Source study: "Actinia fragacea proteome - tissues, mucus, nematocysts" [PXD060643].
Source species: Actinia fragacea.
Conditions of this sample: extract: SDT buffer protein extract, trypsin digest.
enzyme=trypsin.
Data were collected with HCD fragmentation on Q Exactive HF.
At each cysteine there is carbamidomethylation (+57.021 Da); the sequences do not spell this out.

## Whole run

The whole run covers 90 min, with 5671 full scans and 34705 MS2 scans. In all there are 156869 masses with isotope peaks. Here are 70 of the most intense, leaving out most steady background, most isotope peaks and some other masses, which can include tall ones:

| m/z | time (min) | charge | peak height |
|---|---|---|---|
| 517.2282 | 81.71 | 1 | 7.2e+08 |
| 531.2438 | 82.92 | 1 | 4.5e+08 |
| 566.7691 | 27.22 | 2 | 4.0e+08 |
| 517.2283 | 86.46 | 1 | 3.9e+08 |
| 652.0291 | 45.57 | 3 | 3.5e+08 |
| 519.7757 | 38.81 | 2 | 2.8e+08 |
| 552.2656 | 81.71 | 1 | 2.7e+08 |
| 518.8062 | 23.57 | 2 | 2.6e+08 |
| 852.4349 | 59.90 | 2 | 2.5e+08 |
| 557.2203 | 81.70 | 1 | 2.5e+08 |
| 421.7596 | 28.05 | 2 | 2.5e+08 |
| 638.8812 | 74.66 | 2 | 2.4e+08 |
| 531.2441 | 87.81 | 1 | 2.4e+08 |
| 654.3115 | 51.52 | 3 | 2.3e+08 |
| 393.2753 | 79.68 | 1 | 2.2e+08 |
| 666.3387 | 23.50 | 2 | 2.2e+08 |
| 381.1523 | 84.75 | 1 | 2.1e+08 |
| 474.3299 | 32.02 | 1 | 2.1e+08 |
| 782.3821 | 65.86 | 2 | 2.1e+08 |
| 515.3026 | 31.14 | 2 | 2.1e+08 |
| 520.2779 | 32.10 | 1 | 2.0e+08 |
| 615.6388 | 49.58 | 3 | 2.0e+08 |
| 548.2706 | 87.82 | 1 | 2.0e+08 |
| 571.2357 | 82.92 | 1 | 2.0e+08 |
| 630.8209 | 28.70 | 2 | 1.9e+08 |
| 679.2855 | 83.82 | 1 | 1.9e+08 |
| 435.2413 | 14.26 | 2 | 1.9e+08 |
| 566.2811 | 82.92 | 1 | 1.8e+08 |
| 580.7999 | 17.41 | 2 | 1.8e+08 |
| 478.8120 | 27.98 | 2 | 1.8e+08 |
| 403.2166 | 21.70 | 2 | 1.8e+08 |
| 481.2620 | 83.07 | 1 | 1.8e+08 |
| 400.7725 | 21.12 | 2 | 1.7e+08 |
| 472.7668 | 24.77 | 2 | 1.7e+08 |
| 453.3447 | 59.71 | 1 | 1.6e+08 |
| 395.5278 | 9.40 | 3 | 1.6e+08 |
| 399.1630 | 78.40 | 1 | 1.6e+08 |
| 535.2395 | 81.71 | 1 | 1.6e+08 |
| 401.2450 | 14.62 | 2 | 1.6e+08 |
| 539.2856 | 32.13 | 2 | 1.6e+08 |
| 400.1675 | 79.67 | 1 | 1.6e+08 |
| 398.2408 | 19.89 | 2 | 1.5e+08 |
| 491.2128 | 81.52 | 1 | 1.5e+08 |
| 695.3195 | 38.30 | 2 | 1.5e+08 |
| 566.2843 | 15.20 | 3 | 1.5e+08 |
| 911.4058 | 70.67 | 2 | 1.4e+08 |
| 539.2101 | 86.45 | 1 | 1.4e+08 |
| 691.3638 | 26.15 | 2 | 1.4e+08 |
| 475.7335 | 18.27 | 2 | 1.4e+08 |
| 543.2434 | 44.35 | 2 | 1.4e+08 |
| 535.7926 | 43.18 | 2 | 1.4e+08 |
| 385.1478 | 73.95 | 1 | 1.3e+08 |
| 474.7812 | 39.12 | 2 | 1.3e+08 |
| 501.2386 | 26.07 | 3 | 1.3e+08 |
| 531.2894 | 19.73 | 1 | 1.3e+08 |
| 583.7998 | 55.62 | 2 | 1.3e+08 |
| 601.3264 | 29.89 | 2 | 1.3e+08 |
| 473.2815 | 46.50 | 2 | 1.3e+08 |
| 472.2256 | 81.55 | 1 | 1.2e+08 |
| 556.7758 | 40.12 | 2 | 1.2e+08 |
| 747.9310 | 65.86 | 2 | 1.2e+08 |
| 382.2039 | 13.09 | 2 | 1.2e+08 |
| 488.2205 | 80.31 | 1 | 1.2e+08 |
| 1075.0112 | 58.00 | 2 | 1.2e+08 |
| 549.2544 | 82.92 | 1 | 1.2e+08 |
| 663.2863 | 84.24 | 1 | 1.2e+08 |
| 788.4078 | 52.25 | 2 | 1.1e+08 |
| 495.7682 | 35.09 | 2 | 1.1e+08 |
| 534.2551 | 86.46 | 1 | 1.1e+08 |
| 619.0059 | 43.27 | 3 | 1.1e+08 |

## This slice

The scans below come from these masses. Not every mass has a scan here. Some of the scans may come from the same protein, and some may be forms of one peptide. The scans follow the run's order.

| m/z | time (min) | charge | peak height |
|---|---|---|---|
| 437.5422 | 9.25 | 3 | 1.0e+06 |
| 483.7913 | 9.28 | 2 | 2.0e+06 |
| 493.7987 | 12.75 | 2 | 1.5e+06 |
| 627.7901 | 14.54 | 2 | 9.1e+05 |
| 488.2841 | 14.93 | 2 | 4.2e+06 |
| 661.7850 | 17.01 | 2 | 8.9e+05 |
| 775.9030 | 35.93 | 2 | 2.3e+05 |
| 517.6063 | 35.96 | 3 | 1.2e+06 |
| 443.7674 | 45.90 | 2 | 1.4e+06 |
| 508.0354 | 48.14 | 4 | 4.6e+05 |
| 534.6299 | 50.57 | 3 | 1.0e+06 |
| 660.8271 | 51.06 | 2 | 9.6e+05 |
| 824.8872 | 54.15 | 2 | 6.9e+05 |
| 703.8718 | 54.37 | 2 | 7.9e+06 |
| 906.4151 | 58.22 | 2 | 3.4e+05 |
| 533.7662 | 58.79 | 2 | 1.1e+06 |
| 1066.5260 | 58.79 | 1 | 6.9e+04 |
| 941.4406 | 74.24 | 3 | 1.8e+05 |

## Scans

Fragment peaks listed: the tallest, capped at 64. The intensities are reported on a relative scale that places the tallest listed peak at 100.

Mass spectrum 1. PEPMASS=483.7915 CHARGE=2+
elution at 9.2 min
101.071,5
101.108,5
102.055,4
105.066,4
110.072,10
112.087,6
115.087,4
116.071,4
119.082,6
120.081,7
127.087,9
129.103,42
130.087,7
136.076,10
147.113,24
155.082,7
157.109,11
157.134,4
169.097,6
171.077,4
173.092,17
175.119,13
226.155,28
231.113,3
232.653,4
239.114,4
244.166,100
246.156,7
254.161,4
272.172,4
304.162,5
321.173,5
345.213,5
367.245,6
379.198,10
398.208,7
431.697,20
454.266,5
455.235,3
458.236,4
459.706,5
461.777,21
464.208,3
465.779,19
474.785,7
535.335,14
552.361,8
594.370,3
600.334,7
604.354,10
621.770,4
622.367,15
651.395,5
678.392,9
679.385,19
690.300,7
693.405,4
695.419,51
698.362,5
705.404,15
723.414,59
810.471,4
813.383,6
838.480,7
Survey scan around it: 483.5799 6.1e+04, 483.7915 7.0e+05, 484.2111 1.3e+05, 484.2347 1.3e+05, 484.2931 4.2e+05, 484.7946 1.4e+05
Fragment matches:
147.113 → y1
244.166 → y2
345.213 → y3
600.334 → y6
810.471 → y8
254.161 → b2
367.245 → b3
232.653 → b4++
535.335 → b5
622.367 → b6
723.414 → b7
129.103 → y1-H2O
130.087 → y1-NH3
226.155 → y2-H2O
604.354 → b6-H2O
705.404 → b7-H2O
594.370 → a6
695.419 → a7
474.785 → precursor-H2O++
169.097 → int. PA
101.108 → imm(K)
112.087 → imm(R-NH3)
Match: RPLPASTPK
Estimated confidence: almost certain, 99%
Lower-ranked matches: none
From: Nucleoplasmin-like protein ANO39 isoform X1 (LOC116292269, A0A6P8HKJ5, Actinia tenebrosa)

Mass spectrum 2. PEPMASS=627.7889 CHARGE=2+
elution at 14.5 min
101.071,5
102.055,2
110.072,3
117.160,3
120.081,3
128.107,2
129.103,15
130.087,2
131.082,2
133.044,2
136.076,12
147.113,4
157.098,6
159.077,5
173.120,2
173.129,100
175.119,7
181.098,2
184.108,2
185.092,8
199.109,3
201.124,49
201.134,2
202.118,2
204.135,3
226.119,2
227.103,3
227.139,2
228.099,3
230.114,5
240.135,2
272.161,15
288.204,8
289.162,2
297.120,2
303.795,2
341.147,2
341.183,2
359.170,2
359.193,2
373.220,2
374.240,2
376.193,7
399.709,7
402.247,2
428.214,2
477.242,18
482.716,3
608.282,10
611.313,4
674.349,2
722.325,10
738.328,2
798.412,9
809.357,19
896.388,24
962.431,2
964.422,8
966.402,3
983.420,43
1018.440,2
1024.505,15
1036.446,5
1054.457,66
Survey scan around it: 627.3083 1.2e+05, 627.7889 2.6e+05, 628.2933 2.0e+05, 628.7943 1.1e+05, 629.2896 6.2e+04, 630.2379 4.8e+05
Fragment matches:
175.119 → y1
289.162 → y2
376.193 → y3
477.242 → y4
608.282 → y5
722.325 → y6
809.357 → y7
896.388 → y8
983.420 → y9
1054.457 → y10
201.124 → b2
272.161 → b3
359.193 → b4
359.170 → y3-NH3
1036.446 → y10-H2O
341.183 → b4-H2O
428.214 → b5-H2O
173.129 → a2
131.082 → int. AS-CO
159.077 → int. AS
Match: SIASSSNMTSNR
Estimated confidence: highly likely, 90%
Lower-ranked matches: none
From: mitogen-activated protein kinase kinase (LOC116294634, A0A6P8HZU5, Actinia tenebrosa)

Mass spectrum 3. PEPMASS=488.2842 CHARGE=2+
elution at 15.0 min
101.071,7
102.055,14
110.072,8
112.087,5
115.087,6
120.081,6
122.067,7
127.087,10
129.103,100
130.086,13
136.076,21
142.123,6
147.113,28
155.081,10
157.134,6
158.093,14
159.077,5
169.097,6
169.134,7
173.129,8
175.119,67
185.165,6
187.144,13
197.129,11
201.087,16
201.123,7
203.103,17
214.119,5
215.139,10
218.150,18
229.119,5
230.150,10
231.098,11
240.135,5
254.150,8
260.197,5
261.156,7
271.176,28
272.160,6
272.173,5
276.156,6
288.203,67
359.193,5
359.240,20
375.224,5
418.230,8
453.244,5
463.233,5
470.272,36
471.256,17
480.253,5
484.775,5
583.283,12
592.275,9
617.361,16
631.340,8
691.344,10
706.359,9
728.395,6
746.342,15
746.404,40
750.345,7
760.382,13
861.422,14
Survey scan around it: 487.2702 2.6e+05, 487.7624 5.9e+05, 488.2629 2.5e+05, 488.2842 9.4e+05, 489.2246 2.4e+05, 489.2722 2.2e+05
Fragment matches: nothing assigned
Match: no reliable match

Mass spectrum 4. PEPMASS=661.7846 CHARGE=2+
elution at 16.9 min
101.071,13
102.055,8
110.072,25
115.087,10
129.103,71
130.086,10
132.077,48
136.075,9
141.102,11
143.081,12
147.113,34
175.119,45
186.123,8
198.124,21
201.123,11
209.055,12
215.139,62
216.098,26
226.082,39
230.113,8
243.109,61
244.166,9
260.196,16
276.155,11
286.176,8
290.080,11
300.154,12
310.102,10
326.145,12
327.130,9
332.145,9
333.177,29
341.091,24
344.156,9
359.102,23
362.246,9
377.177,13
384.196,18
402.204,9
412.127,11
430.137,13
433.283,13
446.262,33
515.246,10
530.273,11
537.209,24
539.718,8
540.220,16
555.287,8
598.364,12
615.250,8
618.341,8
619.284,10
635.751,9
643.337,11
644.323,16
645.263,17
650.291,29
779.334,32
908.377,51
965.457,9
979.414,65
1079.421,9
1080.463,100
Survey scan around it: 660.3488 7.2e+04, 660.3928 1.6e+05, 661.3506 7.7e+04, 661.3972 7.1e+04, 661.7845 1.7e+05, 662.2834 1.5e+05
Fragment matches:
175.119 → y1
377.177 → y3
537.209 → y4
650.291 → y5
779.334 → y6
908.377 → y7
979.414 → y8
1080.463 → y9
243.109 → b2
344.156 → b3
226.082 → b2-NH3
326.145 → b3-H2O
327.130 → b3-NH3
101.071 → imm(Q)
102.055 → imm(E)
Match: NQTAEELCSDR
Estimated confidence: almost certain, 99%
Lower-ranked matches: none
From: Uncharacterized protein LOC116300603 (LOC116300603, A0A6P8ICM1, Actinia tenebrosa)

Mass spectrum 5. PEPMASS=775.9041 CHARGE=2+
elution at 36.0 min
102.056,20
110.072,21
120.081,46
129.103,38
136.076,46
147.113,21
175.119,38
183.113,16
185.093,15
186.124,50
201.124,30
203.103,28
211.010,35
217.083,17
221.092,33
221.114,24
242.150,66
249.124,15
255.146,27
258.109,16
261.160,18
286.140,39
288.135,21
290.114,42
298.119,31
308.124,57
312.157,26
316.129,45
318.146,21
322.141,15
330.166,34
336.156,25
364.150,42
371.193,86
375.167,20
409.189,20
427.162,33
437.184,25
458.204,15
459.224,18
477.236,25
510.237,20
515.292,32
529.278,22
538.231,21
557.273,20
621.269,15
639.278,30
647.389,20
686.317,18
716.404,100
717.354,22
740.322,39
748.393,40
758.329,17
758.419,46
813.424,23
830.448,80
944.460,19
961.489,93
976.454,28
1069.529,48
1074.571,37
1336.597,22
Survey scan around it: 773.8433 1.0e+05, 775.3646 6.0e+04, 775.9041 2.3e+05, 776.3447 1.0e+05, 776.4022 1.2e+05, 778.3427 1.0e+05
Fragment matches:
175.119 → y1
716.404 → y6
830.448 → y7
961.489 → y8
1074.571 → y9
201.124 → b2
330.166 → b3
477.236 → b4
813.424 → y7-NH3
944.460 → y8-NH3
529.278 → y9-NH3++
183.113 → b2-H2O
312.157 → b3-H2O
459.224 → b4-H2O
364.150 → int. SEF
102.056 → imm(E)
120.081 → imm(F)
Match: LSEFLMNPTTNKR
Estimated confidence: almost certain, 99%
Lower-ranked matches: none
From: Oligomycin sensitivity conferral protein (LOC116305289, A0A6P8IVB4, Actinia tenebrosa)

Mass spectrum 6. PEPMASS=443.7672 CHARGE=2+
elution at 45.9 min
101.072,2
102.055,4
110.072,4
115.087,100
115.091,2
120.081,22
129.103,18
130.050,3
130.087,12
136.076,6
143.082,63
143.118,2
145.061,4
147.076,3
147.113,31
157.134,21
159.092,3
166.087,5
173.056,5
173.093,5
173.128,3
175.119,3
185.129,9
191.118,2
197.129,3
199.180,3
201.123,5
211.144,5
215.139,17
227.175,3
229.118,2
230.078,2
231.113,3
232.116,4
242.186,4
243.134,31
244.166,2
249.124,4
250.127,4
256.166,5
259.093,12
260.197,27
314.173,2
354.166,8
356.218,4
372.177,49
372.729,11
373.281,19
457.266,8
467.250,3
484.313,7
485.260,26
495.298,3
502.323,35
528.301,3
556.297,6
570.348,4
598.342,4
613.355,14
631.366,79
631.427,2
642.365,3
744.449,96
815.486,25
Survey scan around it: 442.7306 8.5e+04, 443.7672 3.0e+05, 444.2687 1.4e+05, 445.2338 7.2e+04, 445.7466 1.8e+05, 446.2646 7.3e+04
Fragment matches:
147.113 → y1
260.197 → y2
373.281 → y3
502.323 → y4
631.366 → y5
744.449 → y6
372.729 → y6++
815.486 → y7
143.082 → b2
256.166 → b3
129.103 → y1-H2O
130.087 → y1-NH3
242.186 → y2-H2O
484.313 → y4-H2O
613.355 → y5-H2O
115.087 → a2
157.134 → int. AL-CO
185.129 → int. AL
199.180 → int. LL-CO
215.139 → int. LE-CO
227.175 → int. LL
243.134 → int. LE
259.093 → int. EE
314.173 → int. ALE
354.166 → int. LEE-H2O
356.218 → int. ELL
372.177 → int. LEE
485.260 → int. LEEL
102.055 → imm(E)
Match: AALEELLK
Estimated confidence: almost certain, 99%
Lower-ranked matches: none
From: Oligomycin sensitivity conferral protein (LOC116305289, A0A6P8IVB4, Actinia tenebrosa)

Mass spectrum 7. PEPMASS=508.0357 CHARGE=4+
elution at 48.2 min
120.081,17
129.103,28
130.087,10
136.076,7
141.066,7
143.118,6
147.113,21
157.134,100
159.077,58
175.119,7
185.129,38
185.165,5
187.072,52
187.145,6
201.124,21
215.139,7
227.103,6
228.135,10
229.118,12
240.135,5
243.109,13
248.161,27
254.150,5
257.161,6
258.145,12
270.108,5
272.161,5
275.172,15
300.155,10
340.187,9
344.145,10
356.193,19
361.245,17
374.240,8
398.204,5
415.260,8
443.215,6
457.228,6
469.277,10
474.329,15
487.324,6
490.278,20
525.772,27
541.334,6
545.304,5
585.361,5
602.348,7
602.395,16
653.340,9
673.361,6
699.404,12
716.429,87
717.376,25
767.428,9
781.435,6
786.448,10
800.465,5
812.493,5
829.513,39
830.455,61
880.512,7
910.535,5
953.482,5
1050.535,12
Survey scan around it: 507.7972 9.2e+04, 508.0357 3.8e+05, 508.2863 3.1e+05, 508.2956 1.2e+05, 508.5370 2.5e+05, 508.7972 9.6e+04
Fragment matches:
175.119 → y1
490.278 → y4
653.340 → y5
781.435 → y6
953.482 → y8
1050.535 → y9
525.772 → y9++
300.155 → b3
541.334 → b5
767.428 → b7
880.512 → b8
143.118 → a2
272.161 → a3
120.081 → imm(F)
136.076 → imm(Y)
Match: VAEKLPEIVPGDKYPFAR
Estimated confidence: highly likely, 90%
Lower-ranked matches: none
From: Uncharacterized protein LOC116300603 (LOC116300603, A0A6P8ICM1, Actinia tenebrosa)
Likely interfering peptide: DALNQLLTK/2 at m/z 508.29, with y1 147.113, b2 187.072, y2 248.161, y3 361.245, y4 474.329, y6 716.429, y7 829.513

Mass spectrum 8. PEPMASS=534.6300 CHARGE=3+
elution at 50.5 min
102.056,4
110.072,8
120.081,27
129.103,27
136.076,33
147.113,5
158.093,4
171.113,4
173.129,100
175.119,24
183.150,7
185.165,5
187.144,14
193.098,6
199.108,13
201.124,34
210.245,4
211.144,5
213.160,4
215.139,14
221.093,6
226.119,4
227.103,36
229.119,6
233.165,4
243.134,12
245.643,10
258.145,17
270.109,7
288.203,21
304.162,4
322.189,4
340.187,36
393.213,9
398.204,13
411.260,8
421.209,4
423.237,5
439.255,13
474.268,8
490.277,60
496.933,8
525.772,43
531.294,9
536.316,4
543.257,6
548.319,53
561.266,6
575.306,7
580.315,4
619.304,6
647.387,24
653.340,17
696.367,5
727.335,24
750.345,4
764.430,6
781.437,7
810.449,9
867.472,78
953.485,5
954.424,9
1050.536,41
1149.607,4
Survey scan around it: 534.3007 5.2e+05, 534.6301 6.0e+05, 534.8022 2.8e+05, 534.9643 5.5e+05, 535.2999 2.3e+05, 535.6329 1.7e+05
Compared with scan 7, this peptide measures about 427.25 Da lighter. Shared peaks include scan 7's y1, y4, y5, y6, y8, y9 and y9++. Shifted by that mass: that scan's b7 to 340.187 (b3 here).
Fragment matches:
175.119 → y1
490.277 → y4
245.643 → y4++
653.340 → y5
781.437 → y6
953.485 → y8
1050.536 → y9
525.772 → y9++
1149.607 → y10
575.306 → y10++
696.367 → y12++
496.933 → y13+++
211.144 → b2
340.187 → b3
158.093 → y1-NH3
183.150 → a2
270.109 → int. PGD
398.204 → int. PGDK
439.255 → int. PEIV
561.266 → int. PGDKY
102.056 → imm(E)
120.081 → imm(F)
136.076 → imm(Y)
Match: LPEIVPGDKYPFAR
Estimated confidence: almost certain, 99%
Lower-ranked matches: none
From: Uncharacterized protein LOC116300603 (LOC116300603, A0A6P8ICM1, Actinia tenebrosa)
Likely interfering peptide: SLGYVPYLR/2 at m/z 534.30, with b2 201.124, b3 258.145, y2 288.203, b4 421.209, y4 548.319, y5 647.387, y6 810.449, y7 867.472

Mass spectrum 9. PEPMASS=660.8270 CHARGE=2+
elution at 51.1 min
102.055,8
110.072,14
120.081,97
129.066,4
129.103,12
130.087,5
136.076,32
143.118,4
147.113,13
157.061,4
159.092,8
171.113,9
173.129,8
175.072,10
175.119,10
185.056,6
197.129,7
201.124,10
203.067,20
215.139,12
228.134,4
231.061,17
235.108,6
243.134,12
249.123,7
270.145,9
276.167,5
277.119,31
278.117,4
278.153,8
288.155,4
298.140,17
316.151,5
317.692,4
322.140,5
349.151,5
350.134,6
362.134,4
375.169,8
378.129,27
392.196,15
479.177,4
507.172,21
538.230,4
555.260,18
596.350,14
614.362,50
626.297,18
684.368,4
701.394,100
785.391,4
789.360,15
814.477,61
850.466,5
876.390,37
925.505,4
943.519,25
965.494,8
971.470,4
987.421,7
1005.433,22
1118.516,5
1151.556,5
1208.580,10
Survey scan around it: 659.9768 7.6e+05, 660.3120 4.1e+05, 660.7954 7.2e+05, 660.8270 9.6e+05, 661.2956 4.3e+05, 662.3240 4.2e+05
Fragment matches:
175.119 → y1
276.167 → y2
614.362 → y5
701.394 → y6
814.477 → y7
943.519 → y8
231.061 → b2
378.129 → b3
507.172 → b4
596.350 → y5-H2O
684.368 → y6-NH3
925.505 → y8-H2O
203.067 → a2
350.134 → a3
479.177 → a4
173.129 → int. IS-CO
201.124 → int. IS
215.139 → int. EI-CO
243.134 → int. EI
249.123 → int. FE-CO
277.119 → int. FE
102.055 → imm(E)
120.081 → imm(F)
Match: DDFEISPIQTR
Estimated confidence: almost certain, 99%
Lower-ranked matches: none
From: Uncharacterized protein LOC116287609 (LOC116287609, A0A6P8HCB1, Actinia tenebrosa)

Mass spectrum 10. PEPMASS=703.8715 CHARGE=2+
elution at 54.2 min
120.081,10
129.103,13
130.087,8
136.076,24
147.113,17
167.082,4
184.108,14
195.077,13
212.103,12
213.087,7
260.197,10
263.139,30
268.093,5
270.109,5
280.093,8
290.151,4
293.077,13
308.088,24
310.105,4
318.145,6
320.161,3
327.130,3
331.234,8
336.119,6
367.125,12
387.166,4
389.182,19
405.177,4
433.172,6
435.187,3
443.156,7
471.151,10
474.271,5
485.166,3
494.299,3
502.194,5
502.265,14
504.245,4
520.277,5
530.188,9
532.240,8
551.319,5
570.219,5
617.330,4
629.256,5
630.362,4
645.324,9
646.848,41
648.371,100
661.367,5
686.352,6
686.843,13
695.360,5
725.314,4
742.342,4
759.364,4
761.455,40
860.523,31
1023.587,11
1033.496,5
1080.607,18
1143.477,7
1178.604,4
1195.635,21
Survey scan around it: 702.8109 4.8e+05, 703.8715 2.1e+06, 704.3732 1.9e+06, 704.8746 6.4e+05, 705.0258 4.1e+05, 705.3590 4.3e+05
Fragment matches: nothing assigned
Match: unidentified

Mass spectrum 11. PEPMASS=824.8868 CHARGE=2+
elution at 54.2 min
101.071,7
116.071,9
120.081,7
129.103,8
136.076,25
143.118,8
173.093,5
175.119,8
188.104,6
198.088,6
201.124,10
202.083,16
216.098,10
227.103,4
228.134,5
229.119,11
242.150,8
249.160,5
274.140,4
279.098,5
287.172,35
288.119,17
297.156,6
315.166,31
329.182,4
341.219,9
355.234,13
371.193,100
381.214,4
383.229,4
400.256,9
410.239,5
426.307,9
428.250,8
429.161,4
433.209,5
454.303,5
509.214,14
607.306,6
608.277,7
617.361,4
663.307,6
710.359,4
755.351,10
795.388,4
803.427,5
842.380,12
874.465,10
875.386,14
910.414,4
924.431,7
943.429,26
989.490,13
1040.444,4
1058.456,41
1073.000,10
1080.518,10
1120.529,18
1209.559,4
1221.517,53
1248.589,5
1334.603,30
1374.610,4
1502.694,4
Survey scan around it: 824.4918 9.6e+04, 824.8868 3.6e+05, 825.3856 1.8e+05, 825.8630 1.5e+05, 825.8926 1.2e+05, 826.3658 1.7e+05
Fragment matches:
175.119 → y1
509.214 → y4
608.277 → y5
755.351 → y6
842.380 → y7
943.429 → y8
1058.456 → y9
1221.517 → y10
1334.603 → y11
216.098 → b3
315.166 → b4
428.250 → b5
1040.444 → y9-H2O
198.088 → b3-H2O
297.156 → b4-H2O
410.239 → b5-H2O
188.104 → a3
287.172 → a4
400.256 → a5
279.098 → int. YD
120.081 → imm(F)
136.076 → imm(Y)
Match: TGGVLYDTSFVSCSR
Estimated confidence: almost certain, 99%
Lower-ranked matches: none
From: Uncharacterized protein LOC116287609 (LOC116287609, A0A6P8HCB1, Actinia tenebrosa)

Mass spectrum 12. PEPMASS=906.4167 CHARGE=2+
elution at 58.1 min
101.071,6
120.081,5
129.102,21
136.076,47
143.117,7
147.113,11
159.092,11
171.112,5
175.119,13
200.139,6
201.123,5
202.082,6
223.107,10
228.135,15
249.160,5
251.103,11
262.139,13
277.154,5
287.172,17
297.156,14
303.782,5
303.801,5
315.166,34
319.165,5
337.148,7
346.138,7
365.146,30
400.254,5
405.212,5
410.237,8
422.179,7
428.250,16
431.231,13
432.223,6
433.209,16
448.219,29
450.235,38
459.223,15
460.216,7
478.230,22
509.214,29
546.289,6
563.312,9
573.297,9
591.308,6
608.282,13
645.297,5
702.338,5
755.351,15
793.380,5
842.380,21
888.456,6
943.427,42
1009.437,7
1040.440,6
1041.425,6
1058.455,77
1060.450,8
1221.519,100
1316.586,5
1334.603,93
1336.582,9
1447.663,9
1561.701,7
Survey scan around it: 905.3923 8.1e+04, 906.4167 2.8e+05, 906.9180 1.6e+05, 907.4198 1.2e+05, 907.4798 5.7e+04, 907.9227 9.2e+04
Against scan 11, this peptide measures about 163.06 Da heavier. Shared peaks include that scan's y4, y5, y6, y7, y8, y9, y10 and y11. Moved by the same mass: scan 11's b4 to 478.230 (b5 here), b5 to 591.308 (b6 here).
Fragment matches:
175.119 → y1
422.179 → y3
509.214 → y4
608.282 → y5
755.351 → y6
842.380 → y7
943.427 → y8
1058.455 → y9
1221.519 → y10
1334.603 → y11
478.230 → b5
591.308 → b6
1040.440 → y9-H2O
1041.425 → y9-NH3
1316.586 → y11-H2O
460.216 → b5-H2O
573.297 → b6-H2O
450.235 → a5
249.160 → int. LY-CO
277.154 → int. LY
315.166 → int. TGGV
120.081 → imm(F)
136.076 → imm(Y)
Match: YTGGVLYDTSFVSCSR
Estimated confidence: almost certain, 99%
Lower-ranked matches: none
From: Uncharacterized protein LOC116287609 (LOC116287609, A0A6P8HCB1, Actinia tenebrosa)

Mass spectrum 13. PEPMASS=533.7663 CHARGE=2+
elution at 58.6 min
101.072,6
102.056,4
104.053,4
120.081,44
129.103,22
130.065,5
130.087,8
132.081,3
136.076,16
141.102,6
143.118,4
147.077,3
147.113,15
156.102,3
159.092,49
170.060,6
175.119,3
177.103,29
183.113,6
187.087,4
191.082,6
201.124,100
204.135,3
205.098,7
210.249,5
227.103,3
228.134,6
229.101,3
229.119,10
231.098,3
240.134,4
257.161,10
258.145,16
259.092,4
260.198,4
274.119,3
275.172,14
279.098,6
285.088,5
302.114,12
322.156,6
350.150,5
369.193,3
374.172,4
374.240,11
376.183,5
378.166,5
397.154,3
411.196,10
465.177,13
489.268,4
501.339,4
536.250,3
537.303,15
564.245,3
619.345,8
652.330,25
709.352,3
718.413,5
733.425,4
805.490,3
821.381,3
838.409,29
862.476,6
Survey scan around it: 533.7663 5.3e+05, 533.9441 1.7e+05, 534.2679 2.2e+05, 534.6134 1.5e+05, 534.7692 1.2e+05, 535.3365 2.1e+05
Fragment matches:
147.113 → y1
275.172 → y2
374.240 → y3
537.303 → y4
652.330 → y5
838.409 → y6
229.119 → b2
129.103 → y1-H2O
130.087 → y1-NH3
257.161 → y2-H2O
258.145 → y2-NH3
821.381 → y6-NH3
411.196 → y6-NH3++
201.124 → a2
228.134 → int. VQ
274.119 → int. WD-CO
279.098 → int. DY
302.114 → int. WD
378.166 → int. DYV
465.177 → int. WDY
564.245 → int. WDYV
101.072 → imm(Q)
136.076 → imm(Y)
159.092 → imm(W)
Match: DLWDYVQK
Estimated confidence: almost certain, 99%
Lower-ranked matches: none
From: Nucleoplasmin-like protein ANO39 isoform X1 (LOC116292269, A0A6P8HKJ5, Actinia tenebrosa)

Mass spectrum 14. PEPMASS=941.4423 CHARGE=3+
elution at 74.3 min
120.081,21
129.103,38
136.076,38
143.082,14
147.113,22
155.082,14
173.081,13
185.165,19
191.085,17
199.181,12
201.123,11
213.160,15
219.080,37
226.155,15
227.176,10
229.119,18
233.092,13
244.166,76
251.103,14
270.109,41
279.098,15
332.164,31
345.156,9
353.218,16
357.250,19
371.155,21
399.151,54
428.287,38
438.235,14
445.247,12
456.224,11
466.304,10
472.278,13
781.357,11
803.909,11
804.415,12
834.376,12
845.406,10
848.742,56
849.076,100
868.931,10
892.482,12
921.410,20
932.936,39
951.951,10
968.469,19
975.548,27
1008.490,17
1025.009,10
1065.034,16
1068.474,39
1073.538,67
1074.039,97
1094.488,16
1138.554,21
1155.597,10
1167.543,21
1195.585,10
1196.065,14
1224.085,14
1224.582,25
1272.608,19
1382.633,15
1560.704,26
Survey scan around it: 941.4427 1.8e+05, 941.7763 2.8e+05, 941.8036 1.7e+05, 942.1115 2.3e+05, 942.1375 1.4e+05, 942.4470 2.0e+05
Fragment matches:
147.113 → y1
244.166 → y2
357.250 → y3
472.278 → y4
803.909 → y13++
968.469 → y16++
1025.009 → y17++
1073.538 → y18++
1195.585 → y20++
1224.085 → y21++
1272.608 → y22++
848.742 → y22+++
279.098 → b2
129.103 → y1-H2O
226.155 → y2-H2O
1065.034 → y18-NH3++
251.103 → a2
270.109 → int. DPG
399.151 → int. PGDE
120.081 → imm(F)
136.076 → imm(Y)
804.415 → y13++ iso1
849.076 → y22+++ iso1
1074.039 → y18++ iso1
1224.582 → y21++ iso1
Match: YDPGDEPIAEEPFRFETELDDLPK
Estimated confidence: almost certain, 99%
Lower-ranked matches: none
From: Mitogen-activated protein kinase (LOC116289672, A0A6P8H7T1, Actinia tenebrosa)

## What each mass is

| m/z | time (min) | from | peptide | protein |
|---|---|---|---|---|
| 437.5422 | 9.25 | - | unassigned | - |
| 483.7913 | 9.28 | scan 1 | RPLPASTPK | Nucleoplasmin-like protein ANO39 isoform X1 (A0A6P8HKJ5) |
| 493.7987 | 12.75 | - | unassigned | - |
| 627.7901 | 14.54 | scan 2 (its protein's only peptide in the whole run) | SIASSSNMTSNR | mitogen-activated protein kinase kinase (A0A6P8HZU5) (rests on one peptide) |
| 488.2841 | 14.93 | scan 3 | unassigned | - |
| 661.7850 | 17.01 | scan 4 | NQTAEELCSDR | Uncharacterized protein LOC116300603 (A0A6P8ICM1) |
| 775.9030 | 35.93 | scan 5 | LSEFLMNPTTNKR | Oligomycin sensitivity conferral protein (A0A6P8IVB4) |
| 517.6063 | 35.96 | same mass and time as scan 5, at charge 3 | LSEFLMNPTTNKR | Oligomycin sensitivity conferral protein (A0A6P8IVB4) |
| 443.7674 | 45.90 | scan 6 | AALEELLK | Oligomycin sensitivity conferral protein (A0A6P8IVB4) |
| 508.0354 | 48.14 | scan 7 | VAEKLPEIVPGDKYPFAR | Uncharacterized protein LOC116300603 (A0A6P8ICM1) |
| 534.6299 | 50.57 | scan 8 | LPEIVPGDKYPFAR | Uncharacterized protein LOC116300603 (A0A6P8ICM1) |
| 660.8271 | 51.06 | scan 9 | DDFEISPIQTR | Uncharacterized protein LOC116287609 (A0A6P8HCB1) |
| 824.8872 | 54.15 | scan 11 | TGGVLYDTSFVSCSR | Uncharacterized protein LOC116287609 (A0A6P8HCB1) |
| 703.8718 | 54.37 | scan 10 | unassigned | - |
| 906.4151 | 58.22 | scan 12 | YTGGVLYDTSFVSCSR | Uncharacterized protein LOC116287609 (A0A6P8HCB1) |
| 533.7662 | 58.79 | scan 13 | DLWDYVQK | Nucleoplasmin-like protein ANO39 isoform X1 (A0A6P8HKJ5) |
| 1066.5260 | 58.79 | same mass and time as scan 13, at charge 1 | DLWDYVQK | Nucleoplasmin-like protein ANO39 isoform X1 (A0A6P8HKJ5) |
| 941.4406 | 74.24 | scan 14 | YDPGDEPIAEEPFRFETELDDLPK | Mitogen-activated protein kinase (A0A6P8H7T1) |

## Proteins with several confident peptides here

- Scans 1 and 13: 2 peptides of Nucleoplasmin-like protein ANO39 isoform X1 (LOC116292269, A0A6P8HKJ5, Actinia tenebrosa). These scans cover residues 141-149 and 357-364 of its 367 residues.
- Scans 4, 7 and 8: 3 peptides of Uncharacterized protein LOC116300603 (LOC116300603, A0A6P8ICM1, Actinia tenebrosa). These scans cover residues 74-91 and 119-129 of its 293 residues.
- Scans 5 and 6: 2 peptides of Oligomycin sensitivity conferral protein (LOC116305289, A0A6P8IVB4, Actinia tenebrosa). These scans cover residues 81-93 and 97-104 of its 220 residues.
- Scans 9, 11 and 12: 3 peptides of Uncharacterized protein LOC116287609 (LOC116287609, A0A6P8HCB1, Actinia tenebrosa). These scans cover residues 249-264 and 371-381 of its 687 residues.